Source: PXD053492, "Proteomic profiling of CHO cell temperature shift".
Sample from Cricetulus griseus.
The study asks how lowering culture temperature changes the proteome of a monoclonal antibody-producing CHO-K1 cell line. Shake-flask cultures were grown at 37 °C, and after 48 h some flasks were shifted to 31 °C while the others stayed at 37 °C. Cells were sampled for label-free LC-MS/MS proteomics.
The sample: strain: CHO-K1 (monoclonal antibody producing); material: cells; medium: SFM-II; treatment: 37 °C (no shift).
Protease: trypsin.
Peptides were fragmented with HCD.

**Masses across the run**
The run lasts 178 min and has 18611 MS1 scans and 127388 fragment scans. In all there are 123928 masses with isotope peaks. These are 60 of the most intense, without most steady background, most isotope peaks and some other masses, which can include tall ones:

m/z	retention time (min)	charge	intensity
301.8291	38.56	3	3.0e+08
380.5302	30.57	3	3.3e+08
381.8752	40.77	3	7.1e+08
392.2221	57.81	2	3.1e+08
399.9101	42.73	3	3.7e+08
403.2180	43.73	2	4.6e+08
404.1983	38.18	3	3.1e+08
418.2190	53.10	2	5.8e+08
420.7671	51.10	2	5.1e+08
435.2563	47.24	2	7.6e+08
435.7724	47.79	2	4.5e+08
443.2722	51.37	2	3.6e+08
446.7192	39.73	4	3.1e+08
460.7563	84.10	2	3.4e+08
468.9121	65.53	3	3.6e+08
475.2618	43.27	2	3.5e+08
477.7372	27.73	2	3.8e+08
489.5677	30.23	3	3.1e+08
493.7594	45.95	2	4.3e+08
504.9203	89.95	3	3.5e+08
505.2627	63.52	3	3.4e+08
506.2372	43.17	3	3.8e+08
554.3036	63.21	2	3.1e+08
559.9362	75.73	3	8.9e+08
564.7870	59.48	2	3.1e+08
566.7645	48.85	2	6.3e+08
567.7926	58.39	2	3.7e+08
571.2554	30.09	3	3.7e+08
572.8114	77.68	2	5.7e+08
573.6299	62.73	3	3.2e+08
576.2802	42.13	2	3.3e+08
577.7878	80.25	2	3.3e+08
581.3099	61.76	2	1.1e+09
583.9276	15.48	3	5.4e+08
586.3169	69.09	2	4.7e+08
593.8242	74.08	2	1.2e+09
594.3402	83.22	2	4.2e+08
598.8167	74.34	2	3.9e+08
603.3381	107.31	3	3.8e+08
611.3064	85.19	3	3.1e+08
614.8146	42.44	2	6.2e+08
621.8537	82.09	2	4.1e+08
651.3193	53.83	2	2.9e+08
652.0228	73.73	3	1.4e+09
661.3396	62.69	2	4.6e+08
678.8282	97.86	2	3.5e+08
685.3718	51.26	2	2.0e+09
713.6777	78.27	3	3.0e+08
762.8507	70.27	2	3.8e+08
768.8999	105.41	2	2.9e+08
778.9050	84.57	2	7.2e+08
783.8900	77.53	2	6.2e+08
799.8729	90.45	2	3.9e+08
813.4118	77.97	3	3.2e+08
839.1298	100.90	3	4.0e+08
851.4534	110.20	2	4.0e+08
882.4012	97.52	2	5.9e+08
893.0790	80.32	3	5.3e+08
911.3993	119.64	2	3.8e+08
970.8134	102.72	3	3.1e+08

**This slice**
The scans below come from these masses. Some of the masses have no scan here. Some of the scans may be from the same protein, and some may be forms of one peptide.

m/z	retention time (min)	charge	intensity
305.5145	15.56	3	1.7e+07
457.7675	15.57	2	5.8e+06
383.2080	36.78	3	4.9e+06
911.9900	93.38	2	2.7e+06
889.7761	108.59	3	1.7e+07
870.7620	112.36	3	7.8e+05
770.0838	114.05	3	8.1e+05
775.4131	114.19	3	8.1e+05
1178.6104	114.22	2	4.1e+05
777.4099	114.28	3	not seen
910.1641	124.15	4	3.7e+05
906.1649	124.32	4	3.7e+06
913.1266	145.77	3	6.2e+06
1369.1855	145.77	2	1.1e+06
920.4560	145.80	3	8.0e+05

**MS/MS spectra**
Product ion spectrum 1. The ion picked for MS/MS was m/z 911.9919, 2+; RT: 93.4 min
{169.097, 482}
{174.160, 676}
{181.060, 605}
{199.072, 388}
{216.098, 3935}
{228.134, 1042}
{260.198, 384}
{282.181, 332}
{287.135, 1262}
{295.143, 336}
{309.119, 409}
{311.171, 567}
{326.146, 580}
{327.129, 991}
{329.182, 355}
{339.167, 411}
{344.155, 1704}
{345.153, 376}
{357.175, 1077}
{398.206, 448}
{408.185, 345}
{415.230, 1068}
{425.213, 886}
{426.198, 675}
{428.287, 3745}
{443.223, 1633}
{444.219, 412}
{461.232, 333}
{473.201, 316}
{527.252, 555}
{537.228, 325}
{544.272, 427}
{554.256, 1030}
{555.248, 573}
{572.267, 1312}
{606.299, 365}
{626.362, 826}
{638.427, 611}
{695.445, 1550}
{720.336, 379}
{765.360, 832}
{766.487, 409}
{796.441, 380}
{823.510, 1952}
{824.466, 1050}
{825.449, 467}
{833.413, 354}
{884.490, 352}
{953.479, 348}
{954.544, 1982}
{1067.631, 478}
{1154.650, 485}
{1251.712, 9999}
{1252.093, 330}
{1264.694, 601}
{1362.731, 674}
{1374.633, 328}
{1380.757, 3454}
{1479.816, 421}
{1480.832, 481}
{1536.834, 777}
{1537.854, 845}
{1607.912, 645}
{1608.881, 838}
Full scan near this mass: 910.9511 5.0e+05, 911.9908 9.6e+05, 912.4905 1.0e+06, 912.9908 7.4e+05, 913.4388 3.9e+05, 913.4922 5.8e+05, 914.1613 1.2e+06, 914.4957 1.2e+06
Ion assignments:
260.198 → y2 +IK
428.287 → y4 +PA
638.427 → y6 +PI
695.445 → y7 +G
766.487 → y8 +A
823.510 → y9 +G
954.544 → y10 +M
1067.631 → y11 +I
1154.650 → y12 +S
1251.712 → y13 +P
626.362 → y13^2
1380.757 → y14 +E
1479.816 → y15 +V
1536.834 → y16 +G
1607.912 → y17 +A
216.098 → b2 +SQ
287.135 → b3 +A
344.155 → b4 +G
443.223 → b5 +V
572.267 → b6 +E
1362.731 → y14-H2O
199.072 → b2-NH3
326.146 → b4-H2O
327.129 → b4-NH3
425.213 → b5-H2O
426.198 → b5-NH3
554.256 → b6-H2O
555.248 → b6-NH3
415.230 → a5
544.272 → a6
169.097 → PA internal
228.134 → AGV internal
282.181 → IPA internal
357.175 → AGVE internal
1480.832 → y15 isotope
Proposed sequence: SQAGVEPSIMGAGPIPAIK, 99%
Protein: Acetyl-CoA acetyltransferase, cytosolic (LOC100760000, G3HGP4)

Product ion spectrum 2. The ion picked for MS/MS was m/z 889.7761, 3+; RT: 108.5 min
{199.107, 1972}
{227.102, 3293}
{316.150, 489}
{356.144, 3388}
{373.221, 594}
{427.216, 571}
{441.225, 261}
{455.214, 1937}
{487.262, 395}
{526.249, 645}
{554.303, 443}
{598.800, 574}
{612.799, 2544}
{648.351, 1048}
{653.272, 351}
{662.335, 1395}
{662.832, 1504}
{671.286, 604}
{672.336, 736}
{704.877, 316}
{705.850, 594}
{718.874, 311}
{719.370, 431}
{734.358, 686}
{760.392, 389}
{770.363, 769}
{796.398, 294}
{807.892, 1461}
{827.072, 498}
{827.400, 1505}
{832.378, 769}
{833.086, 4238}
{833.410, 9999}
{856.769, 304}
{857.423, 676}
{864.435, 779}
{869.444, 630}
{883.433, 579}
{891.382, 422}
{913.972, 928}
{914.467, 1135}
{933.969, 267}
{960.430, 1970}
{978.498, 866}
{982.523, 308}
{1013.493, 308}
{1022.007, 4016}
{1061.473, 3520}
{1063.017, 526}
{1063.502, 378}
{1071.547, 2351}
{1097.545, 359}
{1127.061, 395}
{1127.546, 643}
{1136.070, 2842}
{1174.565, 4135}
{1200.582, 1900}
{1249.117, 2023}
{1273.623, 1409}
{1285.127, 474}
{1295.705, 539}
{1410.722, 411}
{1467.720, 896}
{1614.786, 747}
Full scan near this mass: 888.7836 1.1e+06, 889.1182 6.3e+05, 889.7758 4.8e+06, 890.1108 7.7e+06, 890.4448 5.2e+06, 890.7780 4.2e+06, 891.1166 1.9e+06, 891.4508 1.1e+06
Ion assignments:
373.221 → y3 +PTR
487.262 → y4 +N
672.336 → y6 +GQ
832.378 → y7 +C[Carbamidomethyl]
960.430 → y9 +AG
1061.473 → y10 +T
1174.565 → y11 +L
1273.623 → y12 +V
705.850 → y13^2 +H
1467.720 → y14 +G
734.358 → y14^2
1614.786 → y15 +F
807.892 → y15^2
864.435 → y16^2 +I
913.972 → y17^2 +V
978.498 → y18^2 +E
1022.007 → y19^2 +S
1071.547 → y20^2 +V
1136.070 → y21^2 +E
1200.582 → y22^2 +E
1249.117 → y23^2 +P
526.249 → b5
1013.493 → y19-NH3^2
1063.017 → y20-NH3^2
1127.061 → y21-H2O^2
1127.546 → y21-NH3^2
199.107 → PT internal
227.102 → PE internal
316.150 → EVS internal
356.144 → PEE internal
441.225 → FGHV internal
455.214 → PEEV internal
671.286 → PEEVSE internal
914.467 → y17^2 isotope
Proposed sequence: VAPEEVSEVIFGHVLTAGC[Carbamidomethyl]GQNPTR, 99%
Protein: Acetyl-CoA acetyltransferase, cytosolic (LOC100760000, G3HGP4)

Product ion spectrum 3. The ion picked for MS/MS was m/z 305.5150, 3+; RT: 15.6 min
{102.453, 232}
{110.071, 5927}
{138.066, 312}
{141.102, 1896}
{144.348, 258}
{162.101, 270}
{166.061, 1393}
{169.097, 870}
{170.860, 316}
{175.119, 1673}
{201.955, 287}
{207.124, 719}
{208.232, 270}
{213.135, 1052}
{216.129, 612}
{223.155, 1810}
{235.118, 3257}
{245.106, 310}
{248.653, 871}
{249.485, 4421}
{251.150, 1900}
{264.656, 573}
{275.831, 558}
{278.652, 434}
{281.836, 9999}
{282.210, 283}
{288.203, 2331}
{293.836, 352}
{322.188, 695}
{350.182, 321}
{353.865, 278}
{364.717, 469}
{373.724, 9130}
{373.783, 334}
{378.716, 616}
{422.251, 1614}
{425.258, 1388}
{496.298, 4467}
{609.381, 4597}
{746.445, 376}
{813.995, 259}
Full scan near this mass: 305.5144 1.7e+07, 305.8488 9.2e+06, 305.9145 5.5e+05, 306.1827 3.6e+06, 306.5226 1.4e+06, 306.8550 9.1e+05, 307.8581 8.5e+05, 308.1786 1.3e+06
Ion assignments:
175.119 → y1 +R
288.203 → y2 +L
425.258 → y3 +H
213.135 → y3^2
496.298 → y4 +A
248.653 → y4^2
609.381 → y5 +L
746.445 → y6 +H
373.724 → y6^2
249.485 → y6^3
422.251 → y7^2 +P
281.836 → y7^3
169.097 → b2 +AP
141.102 → a2
207.124 → PH-CO internal
223.155 → HL-CO internal
235.118 → PH internal
251.150 → HL internal
322.188 → HLA internal
110.071 → H immonium
Proposed sequence: APHLAHLR, 99%
Protein: Acetyl-CoA acetyltransferase, cytosolic (LOC100760000, G3HGP4)

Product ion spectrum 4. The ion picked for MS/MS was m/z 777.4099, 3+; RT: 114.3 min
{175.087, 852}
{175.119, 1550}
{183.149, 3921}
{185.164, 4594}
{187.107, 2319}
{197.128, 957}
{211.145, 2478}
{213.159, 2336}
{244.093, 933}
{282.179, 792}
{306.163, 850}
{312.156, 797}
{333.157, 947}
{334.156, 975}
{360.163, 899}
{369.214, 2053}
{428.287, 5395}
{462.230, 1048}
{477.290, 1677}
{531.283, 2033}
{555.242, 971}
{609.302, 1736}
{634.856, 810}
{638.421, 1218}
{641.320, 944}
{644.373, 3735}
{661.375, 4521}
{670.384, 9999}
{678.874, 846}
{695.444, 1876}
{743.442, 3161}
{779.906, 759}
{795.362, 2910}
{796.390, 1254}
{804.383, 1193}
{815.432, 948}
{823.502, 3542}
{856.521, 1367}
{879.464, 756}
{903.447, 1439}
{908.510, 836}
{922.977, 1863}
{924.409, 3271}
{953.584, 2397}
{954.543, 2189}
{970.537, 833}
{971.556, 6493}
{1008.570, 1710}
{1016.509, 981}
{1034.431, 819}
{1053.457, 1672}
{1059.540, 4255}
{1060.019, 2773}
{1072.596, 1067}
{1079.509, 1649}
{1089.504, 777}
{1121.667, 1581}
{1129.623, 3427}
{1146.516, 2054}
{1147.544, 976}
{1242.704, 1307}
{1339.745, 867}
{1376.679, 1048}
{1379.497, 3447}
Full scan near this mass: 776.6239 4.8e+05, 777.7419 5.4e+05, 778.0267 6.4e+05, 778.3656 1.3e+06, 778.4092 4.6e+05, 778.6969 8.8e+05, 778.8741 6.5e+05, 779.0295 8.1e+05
Compared with scan 1, the neutral mass is about 507.24 Da heavier. The peaks in common include scan 1's y4, y6, y7, y9 and y10. Moved by the same mass: that scan's b6 to 1079.509 (b10 here).
Ion assignments:
428.287 → y4
638.421 → y6 +PI
695.444 → y7 +G
823.502 → y9 +GA
954.543 → y10 +M
779.906 → y16^2
815.432 → y17^2 +A
879.464 → y18^2 +Q
922.977 → y19^2 +S
1059.540 → y21^2 +SW
213.159 → b2 +IV
1079.509 → b10
1376.679 → b13 +PSI
282.179 → b3-H2O
185.164 → a2
Proposed sequence: IVSWSQAGVEPSIMGAGPIPAIK plus a sodium ion in place of a proton (+21.982 Da), site not determined, 90%
Protein: Acetyl-CoA acetyltransferase, cytosolic (LOC100760000, G3HGP4)

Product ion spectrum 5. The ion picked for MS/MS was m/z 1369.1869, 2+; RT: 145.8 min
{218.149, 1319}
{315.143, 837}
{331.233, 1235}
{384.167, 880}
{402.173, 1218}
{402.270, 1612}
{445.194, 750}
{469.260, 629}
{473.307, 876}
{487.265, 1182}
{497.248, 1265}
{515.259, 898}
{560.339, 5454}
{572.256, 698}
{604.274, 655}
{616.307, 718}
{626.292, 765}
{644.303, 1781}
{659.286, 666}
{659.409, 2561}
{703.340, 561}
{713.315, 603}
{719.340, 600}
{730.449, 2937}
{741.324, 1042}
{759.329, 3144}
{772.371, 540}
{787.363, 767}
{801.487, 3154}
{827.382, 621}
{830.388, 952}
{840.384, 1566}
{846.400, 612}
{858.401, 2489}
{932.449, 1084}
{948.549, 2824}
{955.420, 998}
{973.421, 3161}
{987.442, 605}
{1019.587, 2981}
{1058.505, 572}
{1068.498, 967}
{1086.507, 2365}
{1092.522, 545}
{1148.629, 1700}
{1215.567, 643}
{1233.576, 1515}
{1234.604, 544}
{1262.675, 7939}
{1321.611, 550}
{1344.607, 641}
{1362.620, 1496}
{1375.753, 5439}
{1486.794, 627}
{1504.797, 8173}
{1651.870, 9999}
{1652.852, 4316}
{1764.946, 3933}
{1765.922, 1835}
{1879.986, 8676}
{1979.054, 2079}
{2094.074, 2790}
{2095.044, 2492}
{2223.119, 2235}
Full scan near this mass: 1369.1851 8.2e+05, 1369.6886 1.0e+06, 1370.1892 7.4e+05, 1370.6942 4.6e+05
Ion assignments:
218.149 → y2 +AK
331.233 → y3 +I
402.270 → y4 +A
473.307 → y5 +A
560.339 → y6 +S
659.409 → y7 +V
730.449 → y8 +A
801.487 → y9 +A
948.549 → y10 +F
1019.587 → y11 +A
1148.629 → y12 +E
1262.675 → y13 +N
1375.753 → y14 +I
1504.797 → y15 +E
1651.870 → y16 +F
1764.946 → y17 +L
1879.986 → y18 +D
1979.054 → y19 +V
2094.074 → y20 +D
2223.119 → y21 +E
315.143 → b3 +AGW
402.173 → b4 +S
515.259 → b5 +L
644.303 → b6 +E
759.329 → b7 +D
858.401 → b8 +V
973.421 → b9 +D
1086.507 → b10 +L
1233.576 → b11 +F
1362.620 → b12 +E
1486.794 → y15-H2O
384.167 → b4-H2O
497.248 → b5-H2O
626.292 → b6-H2O
741.324 → b7-H2O
840.384 → b8-H2O
955.420 → b9-H2O
1068.498 → b10-H2O
1215.567 → b11-H2O
1344.607 → b12-H2O
487.265 → a5
616.307 → a6
445.194 → SLED internal
Proposed sequence: AGWSLEDVDLFEINEAFAAVSAAIAK, 99%
Protein: Acetyl-CoA acetyltransferase, cytosolic (LOC100760000, G3HGP4)

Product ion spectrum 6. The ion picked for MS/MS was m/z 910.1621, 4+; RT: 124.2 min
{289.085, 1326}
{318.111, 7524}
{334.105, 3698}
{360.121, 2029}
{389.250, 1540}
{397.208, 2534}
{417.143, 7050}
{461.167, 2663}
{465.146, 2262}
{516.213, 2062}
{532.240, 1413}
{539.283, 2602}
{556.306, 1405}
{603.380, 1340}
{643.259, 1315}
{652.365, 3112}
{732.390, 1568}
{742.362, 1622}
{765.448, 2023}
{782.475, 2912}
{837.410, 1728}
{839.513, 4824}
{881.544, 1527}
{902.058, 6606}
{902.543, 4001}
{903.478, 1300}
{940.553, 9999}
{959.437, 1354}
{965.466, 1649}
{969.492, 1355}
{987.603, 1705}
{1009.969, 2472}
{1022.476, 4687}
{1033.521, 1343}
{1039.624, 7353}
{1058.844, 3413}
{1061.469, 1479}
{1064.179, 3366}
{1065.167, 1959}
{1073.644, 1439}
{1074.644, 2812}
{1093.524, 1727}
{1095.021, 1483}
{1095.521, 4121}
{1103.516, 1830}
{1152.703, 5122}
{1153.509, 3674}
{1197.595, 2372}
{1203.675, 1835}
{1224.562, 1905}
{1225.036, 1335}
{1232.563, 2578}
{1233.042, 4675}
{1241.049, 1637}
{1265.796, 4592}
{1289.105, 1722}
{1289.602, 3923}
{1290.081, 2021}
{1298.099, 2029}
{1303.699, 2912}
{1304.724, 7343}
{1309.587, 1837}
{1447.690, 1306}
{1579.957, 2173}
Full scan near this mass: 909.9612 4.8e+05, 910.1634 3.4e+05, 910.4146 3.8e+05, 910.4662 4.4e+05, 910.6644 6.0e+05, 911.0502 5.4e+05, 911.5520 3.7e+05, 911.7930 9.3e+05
Ion assignments:
732.390 → y7
1033.521 → y10 +MGI
1447.690 → y13 +NYH
959.437 → y17^2
1009.969 → y18^2 +T
1095.021 → y20^2 +GL
1232.563 → y22^2 +C[Carbamidomethyl]D
1289.105 → y23^2 +L
318.111 → b3 +MGE
465.146 → b4 +M[Oxidation]
1061.469 → b10
1289.602 → y23^2 isotope
Proposed sequence: MGEM[Oxidation]PLADSILC[Carbamidomethyl]DGLTDAFHNYHMGITAENVAK, 60% or M[Oxidation]GEMPLADSILC[Carbamidomethyl]DGLTDAFHNYHMGITAENVAK, 30%
The site of the modification is ambiguous.
Protein: Acetyl-CoA acetyltransferase, cytosolic (LOC100760000, G3HGP4)

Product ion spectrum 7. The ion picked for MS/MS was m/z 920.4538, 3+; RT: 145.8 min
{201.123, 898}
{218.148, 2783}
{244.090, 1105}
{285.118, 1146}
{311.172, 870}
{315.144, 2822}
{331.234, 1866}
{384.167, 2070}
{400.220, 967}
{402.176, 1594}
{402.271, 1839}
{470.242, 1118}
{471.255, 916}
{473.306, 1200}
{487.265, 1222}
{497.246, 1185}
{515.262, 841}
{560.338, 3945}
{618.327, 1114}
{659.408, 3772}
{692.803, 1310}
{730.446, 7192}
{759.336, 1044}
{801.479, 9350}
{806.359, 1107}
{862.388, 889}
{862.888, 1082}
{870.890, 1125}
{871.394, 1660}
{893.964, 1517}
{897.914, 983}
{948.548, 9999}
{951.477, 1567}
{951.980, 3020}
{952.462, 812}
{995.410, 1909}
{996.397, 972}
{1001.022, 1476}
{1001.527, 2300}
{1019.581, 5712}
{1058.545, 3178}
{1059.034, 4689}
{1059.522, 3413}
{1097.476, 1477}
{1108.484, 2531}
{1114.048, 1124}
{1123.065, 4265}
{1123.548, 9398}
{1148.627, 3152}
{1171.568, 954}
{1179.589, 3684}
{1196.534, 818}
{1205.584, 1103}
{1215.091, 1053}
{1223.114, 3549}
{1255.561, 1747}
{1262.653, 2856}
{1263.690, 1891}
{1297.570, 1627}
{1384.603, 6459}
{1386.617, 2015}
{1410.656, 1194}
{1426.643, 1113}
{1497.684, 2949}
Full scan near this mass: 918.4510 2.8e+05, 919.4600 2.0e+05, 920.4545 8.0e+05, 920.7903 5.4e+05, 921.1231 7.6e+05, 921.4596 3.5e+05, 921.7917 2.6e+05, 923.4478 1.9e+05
Against scan 5, this peptide measures about 21.98 Da heavier. The peaks in common include that scan's y6, y7, y8, y9, y10, y11, y12 and y13. Moved by the same mass: scan 5's b9 to 995.410, b10 to 1108.484, b11 to 1255.561, b12 to 1384.603.
Ion assignments:
218.148 → y2 +AK
331.234 → y3 +I
402.271 → y4 +A
473.306 → y5 +A
560.338 → y6 +S
659.408 → y7 +V
730.446 → y8 +A
801.479 → y9 +A
948.548 → y10 +F
1019.581 → y11 +A
1148.627 → y12 +E
1262.653 → y13 +N
951.477 → y18^2
1001.022 → y19^2 +V
1058.545 → y20^2 +D
1123.065 → y21^2 +E
1179.589 → y22^2 +L
1223.114 → y23^2 +S
315.144 → b3 +AGW
402.176 → b4 +S
515.262 → b5 +L
759.336 → b7 +ED
995.410 → b9 +VD[Cation:Na]
1108.484 → b10 +L
1255.561 → b11 +F
1384.603 → b12 +E
1497.684 → b13 +I
201.123 → y2-NH3
1114.048 → y21-H2O^2
384.167 → b4-H2O
497.246 → b5-H2O
487.265 → a5
244.090 → NE internal
951.980 → y18^2 isotope
1001.527 → y19^2 isotope
Proposed sequence: AGWSLEDVDLFEINEAFAAVSAAIAK + a sodium ion in place of a proton (+21.982 Da) (site open), 90%
Protein: Acetyl-CoA acetyltransferase, cytosolic (LOC100760000, G3HGP4)

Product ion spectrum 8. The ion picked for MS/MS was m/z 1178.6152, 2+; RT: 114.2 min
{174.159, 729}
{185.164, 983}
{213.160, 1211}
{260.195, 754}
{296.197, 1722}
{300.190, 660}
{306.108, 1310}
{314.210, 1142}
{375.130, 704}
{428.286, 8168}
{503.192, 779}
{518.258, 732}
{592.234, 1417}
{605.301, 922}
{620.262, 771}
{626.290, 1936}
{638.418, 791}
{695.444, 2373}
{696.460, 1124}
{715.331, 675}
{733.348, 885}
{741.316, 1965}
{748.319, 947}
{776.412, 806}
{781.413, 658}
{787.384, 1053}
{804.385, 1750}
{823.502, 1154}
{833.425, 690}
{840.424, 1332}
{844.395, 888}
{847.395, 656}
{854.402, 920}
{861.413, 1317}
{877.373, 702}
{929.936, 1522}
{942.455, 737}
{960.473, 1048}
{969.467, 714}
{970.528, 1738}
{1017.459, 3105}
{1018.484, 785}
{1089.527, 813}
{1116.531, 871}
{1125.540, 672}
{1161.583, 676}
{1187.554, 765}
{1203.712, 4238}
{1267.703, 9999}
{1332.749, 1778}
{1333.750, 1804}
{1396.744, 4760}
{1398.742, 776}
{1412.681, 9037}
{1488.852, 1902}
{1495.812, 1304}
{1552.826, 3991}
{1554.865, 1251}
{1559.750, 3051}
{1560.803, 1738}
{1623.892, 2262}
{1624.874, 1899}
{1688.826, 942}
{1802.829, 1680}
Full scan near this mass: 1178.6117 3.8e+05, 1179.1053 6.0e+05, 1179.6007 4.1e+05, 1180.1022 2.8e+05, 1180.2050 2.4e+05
Compared with scan 4, this peptide measures about 26.01 Da heavier. Shared peaks include that scan's b2, y4, y6, y7 and y9.
Ion assignments:
260.195 → y2 +IK
428.286 → y4 +PA
638.418 → y6 +PI
695.444 → y7 +G
823.502 → y9 +GA
970.528 → y10 +M[Oxidation]
1267.703 → y13 +PSI
1396.744 → y14 +E
1495.812 → y15 +V
1552.826 → y16 +G
1623.892 → y17 +A
213.160 → b2 +IV
300.190 → b3 +S
518.258 → b4 +W[Dioxidation]
605.301 → b5 +S
733.348 → b6 +Q
804.385 → b7 +A
861.413 → b8 +G
960.473 → b9 +V
1089.527 → b10 +E
314.210 → y3-NH3
1203.712 → y13-CH4SO
1332.749 → y14-CH4SO
715.331 → b6-H2O
942.455 → b9-H2O
185.164 → a2
306.108 → SW[Dioxidation] internal
1333.750 → y14-CH4SO isotope
Proposed sequence: IVSW[Dioxidation]SQAGVEPSIM[Oxidation]GAGPIPAIK, 90%
Protein: Acetyl-CoA acetyltransferase, cytosolic (LOC100760000, G3HGP4)

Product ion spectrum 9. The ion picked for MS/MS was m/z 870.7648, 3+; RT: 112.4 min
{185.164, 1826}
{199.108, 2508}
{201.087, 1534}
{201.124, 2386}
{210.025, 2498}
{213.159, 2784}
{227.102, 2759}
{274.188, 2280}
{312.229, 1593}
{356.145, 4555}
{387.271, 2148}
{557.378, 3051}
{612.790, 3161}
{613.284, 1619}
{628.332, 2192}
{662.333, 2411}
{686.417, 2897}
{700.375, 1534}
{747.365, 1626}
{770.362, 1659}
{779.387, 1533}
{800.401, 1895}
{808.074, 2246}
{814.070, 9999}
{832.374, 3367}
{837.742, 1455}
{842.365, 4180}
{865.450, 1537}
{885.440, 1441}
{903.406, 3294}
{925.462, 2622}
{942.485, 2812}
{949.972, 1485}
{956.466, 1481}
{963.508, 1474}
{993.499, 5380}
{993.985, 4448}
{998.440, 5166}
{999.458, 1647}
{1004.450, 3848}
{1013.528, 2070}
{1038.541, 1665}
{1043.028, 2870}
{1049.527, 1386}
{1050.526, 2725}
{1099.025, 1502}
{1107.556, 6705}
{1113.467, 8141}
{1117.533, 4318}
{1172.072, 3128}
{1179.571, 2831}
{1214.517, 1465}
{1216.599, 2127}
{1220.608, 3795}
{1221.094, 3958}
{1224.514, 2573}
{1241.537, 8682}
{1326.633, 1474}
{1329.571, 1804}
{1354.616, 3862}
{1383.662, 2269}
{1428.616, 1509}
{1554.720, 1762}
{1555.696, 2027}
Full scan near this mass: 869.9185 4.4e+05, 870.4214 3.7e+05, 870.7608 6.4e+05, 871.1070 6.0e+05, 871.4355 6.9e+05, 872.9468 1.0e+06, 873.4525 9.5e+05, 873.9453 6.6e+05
Against scan 2, this peptide measures about 57.03 Da lighter. Shifted by that mass, divided by the ion's charge: scan 2's y9 to 903.406, y10 to 1004.450, y11 to 1117.533, y12 to 1216.599, y15^2 to 779.387.
Ion assignments:
832.374 → y8
903.406 → y9 +A
1004.450 → y10 +T
1117.533 → y11 +L
1216.599 → y12 +V
779.387 → y15^2 +FGH
949.972 → y18^2 +EVI
993.499 → y19^2 +S
1043.028 → y20^2 +V
1107.556 → y21^2 +E
1172.072 → y22^2 +E
1220.608 → y23^2 +P
814.070 → y23^3
837.742 → y24^3 +A
1099.025 → y21-NH3^2
356.145 → PEE internal
Proposed sequence: VAPEEVSEVIFGHVLTAGCGQNPTR, 99%
Protein: Acetyl-CoA acetyltransferase, cytosolic (LOC100760000, G3HGP4)

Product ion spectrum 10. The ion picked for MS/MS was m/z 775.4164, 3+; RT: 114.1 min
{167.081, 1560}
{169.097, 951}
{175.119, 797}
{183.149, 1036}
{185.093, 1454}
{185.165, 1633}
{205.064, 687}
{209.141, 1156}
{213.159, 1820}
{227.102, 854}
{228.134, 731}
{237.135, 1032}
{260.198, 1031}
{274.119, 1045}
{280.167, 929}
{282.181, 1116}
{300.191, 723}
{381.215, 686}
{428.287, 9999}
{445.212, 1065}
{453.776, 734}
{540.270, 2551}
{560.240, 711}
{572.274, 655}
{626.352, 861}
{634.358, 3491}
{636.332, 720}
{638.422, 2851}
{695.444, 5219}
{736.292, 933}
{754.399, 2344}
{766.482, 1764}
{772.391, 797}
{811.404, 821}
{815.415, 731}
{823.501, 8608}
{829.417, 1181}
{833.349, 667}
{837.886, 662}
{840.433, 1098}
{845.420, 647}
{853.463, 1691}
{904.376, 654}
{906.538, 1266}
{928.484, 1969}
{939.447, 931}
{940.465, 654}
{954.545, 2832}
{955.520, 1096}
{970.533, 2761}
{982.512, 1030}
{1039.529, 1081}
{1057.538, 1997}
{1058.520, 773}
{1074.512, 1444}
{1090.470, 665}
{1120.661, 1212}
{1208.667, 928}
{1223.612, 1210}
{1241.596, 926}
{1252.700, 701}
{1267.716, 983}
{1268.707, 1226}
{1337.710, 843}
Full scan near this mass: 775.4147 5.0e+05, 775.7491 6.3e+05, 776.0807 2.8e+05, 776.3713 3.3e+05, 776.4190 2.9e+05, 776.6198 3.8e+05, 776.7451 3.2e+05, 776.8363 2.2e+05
Against scan 8, this peptide measures about 31.99 Da lighter. The peaks in common include scan 8's b3, y2, y4, y6, y7, y9, y10 and y13. Shifted by that mass: scan 8's b7 to 772.391, b8 to 829.417, b9 to 928.484, b10 to 1057.538.
Ion assignments:
260.198 → y2 +IK
428.287 → y4 +PA
638.422 → y6 +PI
695.444 → y7 +G
766.482 → y8 +A
823.501 → y9 +G
970.533 → y10 +M[Oxidation]
1267.716 → y13 +PSI
634.358 → y13^2
213.159 → b2 +IV
300.191 → b3 +S
772.391 → b7
829.417 → b8 +G
928.484 → b9 +V
1057.538 → b10 +E
1241.596 → b12 +PS
906.538 → y10-CH4SO
282.181 → b3-H2O
754.399 → b7-H2O
811.404 → b8-H2O
1039.529 → b10-H2O
1223.612 → b12-H2O
185.165 → a2
167.081 → PS-H2O internal
169.097 → PA internal
185.093 → PS internal
205.064 → M[Oxidation]G internal
227.102 → EP internal
228.134 → AGV internal
274.119 → SW internal
445.212 → PSIM[Oxidation] internal
Proposed sequence: IVSWSQAGVEPSIM[Oxidation]GAGPIPAIK, 99%
Protein: Acetyl-CoA acetyltransferase, cytosolic (LOC100760000, G3HGP4)

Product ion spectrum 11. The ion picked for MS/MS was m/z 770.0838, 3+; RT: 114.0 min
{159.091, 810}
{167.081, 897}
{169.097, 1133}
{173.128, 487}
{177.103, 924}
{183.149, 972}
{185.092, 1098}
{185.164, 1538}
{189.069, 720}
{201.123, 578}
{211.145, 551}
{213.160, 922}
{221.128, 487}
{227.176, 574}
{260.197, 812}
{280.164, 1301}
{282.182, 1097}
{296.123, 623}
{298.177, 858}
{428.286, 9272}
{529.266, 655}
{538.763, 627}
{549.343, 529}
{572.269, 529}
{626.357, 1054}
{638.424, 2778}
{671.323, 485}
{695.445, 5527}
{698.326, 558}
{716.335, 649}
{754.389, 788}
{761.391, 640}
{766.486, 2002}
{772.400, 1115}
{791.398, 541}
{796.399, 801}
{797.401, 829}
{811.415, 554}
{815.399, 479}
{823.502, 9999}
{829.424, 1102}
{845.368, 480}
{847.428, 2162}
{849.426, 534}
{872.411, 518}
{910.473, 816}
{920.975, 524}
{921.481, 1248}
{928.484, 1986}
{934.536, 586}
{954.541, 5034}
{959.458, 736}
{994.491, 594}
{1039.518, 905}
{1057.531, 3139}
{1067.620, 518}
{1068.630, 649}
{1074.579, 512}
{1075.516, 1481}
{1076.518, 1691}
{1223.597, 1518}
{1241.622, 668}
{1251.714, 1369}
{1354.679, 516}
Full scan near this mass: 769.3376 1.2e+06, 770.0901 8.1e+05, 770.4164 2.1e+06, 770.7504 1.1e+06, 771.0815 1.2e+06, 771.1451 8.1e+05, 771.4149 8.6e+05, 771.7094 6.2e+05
Against scan 10, the neutral mass is about 16.00 Da lighter. The peaks in common include scan 10's b10, b12, y2, y4, y6, y7, y8 and y9. Moved by the same mass, divided by the ion's charge: that scan's y10 to 954.541, y13 to 1251.714, y13^2 to 626.357.
Ion assignments:
260.197 → y2 +IK
428.286 → y4 +PA
638.424 → y6 +PI
695.445 → y7 +G
766.486 → y8 +A
823.502 → y9 +G
954.541 → y10 +M
1067.620 → y11 +I
1251.714 → y13 +PS
626.357 → y13^2
213.160 → b2 +IV
772.400 → b7
829.424 → b8 +G
928.484 → b9 +V
1057.531 → b10 +E
1241.622 → b12 +PS
282.182 → b3-H2O
754.389 → b7-H2O
811.415 → b8-H2O
910.473 → b9-H2O
1039.518 → b10-H2O
1223.597 → b12-H2O
185.164 → a2
167.081 → PS-H2O internal
169.097 → PA internal
173.128 → SI-CO internal
183.149 → PI-CO internal
185.092 → PS internal
189.069 → MG internal
201.123 → SI internal
211.145 → PI internal
280.164 → PSI-H2O internal
298.177 → PSI internal
159.091 → W immonium
1068.630 → y11 isotope
Proposed sequence: IVSWSQAGVEPSIMGAGPIPAIK, 99%
Protein: Acetyl-CoA acetyltransferase, cytosolic (LOC100760000, G3HGP4)

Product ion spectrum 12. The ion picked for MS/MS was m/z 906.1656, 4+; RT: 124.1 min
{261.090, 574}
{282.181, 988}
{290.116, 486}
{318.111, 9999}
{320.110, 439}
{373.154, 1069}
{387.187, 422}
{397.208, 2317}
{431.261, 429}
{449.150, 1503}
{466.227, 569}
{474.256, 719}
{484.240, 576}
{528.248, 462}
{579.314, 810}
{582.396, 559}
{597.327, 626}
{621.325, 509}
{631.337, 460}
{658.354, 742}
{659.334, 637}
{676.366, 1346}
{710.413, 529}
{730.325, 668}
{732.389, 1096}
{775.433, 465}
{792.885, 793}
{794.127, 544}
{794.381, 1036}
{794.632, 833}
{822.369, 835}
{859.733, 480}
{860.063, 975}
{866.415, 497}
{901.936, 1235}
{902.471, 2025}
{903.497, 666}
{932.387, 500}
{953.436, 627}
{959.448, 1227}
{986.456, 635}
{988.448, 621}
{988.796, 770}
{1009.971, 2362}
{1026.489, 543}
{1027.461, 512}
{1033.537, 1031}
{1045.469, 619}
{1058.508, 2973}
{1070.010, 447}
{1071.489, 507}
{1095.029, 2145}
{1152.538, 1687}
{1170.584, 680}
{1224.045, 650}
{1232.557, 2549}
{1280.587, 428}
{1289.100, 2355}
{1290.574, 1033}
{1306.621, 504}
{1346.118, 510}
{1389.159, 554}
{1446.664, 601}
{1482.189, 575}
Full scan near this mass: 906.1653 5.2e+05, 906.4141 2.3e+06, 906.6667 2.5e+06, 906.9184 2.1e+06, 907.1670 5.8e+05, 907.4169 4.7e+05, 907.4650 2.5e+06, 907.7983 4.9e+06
Ion assignments:
431.261 → y4
631.337 → y6 +AE
732.389 → y7 +T
1033.537 → y10 +MGI
1170.584 → y11 +H
792.885 → y14^2 +HNY
866.415 → y15^2 +F
901.936 → y16^2 +A
959.448 → y17^2 +D
1009.971 → y18^2 +T
1095.029 → y20^2 +GL
1152.538 → y21^2 +D
1232.557 → y22^2 +C[Carbamidomethyl]
1289.100 → y23^2 +L
859.733 → y23^3
1389.159 → y25^2 +SI
1446.664 → y26^2 +D
1482.189 → y27^2 +A
988.448 → y27^3
1058.508 → y29^3 +PL
318.111 → b3 +MGE
449.150 → b4 +M
730.325 → b7 +PLA
932.387 → b9 +DS
1045.469 → b10 +I
1224.045 → y22-NH3^2
1280.587 → y23-NH3^2
1027.461 → b10-H2O
290.116 → a3
261.090 → EM internal
282.181 → PLA internal
387.187 → LADS internal
397.208 → PLAD internal
484.240 → PLADS internal
597.327 → PLADSI internal
860.063 → y23^3 isotope
Proposed sequence: MGEMPLADSILC[Carbamidomethyl]DGLTDAFHNYHMGITAENVAK, 99%
Protein: Acetyl-CoA acetyltransferase, cytosolic (LOC100760000, G3HGP4)

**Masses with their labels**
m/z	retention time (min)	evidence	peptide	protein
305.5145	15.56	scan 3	APHLAHLR	Acetyl-CoA acetyltransferase, cytosolic (G3HGP4)
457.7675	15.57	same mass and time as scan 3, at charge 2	APHLAHLR	Acetyl-CoA acetyltransferase, cytosolic (G3HGP4)
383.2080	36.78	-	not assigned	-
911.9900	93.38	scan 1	SQAGVEPSIMGAGPIPAIK	Acetyl-CoA acetyltransferase, cytosolic (G3HGP4)
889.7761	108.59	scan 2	VAPEEVSEVIFGHVLTAGC[Carbamidomethyl]GQNPTR	Acetyl-CoA acetyltransferase, cytosolic (G3HGP4)
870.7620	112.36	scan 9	VAPEEVSEVIFGHVLTAGCGQNPTR	Acetyl-CoA acetyltransferase, cytosolic (G3HGP4)
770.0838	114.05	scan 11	IVSWSQAGVEPSIMGAGPIPAIK	Acetyl-CoA acetyltransferase, cytosolic (G3HGP4)
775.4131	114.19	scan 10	IVSWSQAGVEPSIM[Oxidation]GAGPIPAIK	Acetyl-CoA acetyltransferase, cytosolic (G3HGP4)
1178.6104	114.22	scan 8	IVSW[Dioxidation]SQAGVEPSIM[Oxidation]GAGPIPAIK	Acetyl-CoA acetyltransferase, cytosolic (G3HGP4)
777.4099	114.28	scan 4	IVSWSQAGVEPSIMGAGPIPAIK, carrying a sodium ion in place of a proton (+21.982 Da) at an undetermined site	Acetyl-CoA acetyltransferase, cytosolic (G3HGP4)
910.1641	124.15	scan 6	MGEM[Oxidation]PLADSILC[Carbamidomethyl]DGLTDAFHNYHMGITAENVAK (site uncertain)	Acetyl-CoA acetyltransferase, cytosolic (G3HGP4)
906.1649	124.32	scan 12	MGEMPLADSILC[Carbamidomethyl]DGLTDAFHNYHMGITAENVAK	Acetyl-CoA acetyltransferase, cytosolic (G3HGP4)
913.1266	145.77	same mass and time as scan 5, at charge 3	AGWSLEDVDLFEINEAFAAVSAAIAK	Acetyl-CoA acetyltransferase, cytosolic (G3HGP4)
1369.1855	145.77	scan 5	AGWSLEDVDLFEINEAFAAVSAAIAK	Acetyl-CoA acetyltransferase, cytosolic (G3HGP4)
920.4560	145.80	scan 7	AGWSLEDVDLFEINEAFAAVSAAIAK, carrying a sodium ion in place of a proton (+21.982 Da) at an undetermined site	Acetyl-CoA acetyltransferase, cytosolic (G3HGP4)

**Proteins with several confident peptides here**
- Scans 1, 2, 3, 4, 5, 6, 7, 8, 9, 10, 11 and 12: 6 peptides of Acetyl-CoA acetyltransferase, cytosolic (LOC100760000, G3HGP4). These scans cover residues 47-71, 125-132, 137-169, 280-302 and 308-333 of its 397 residues.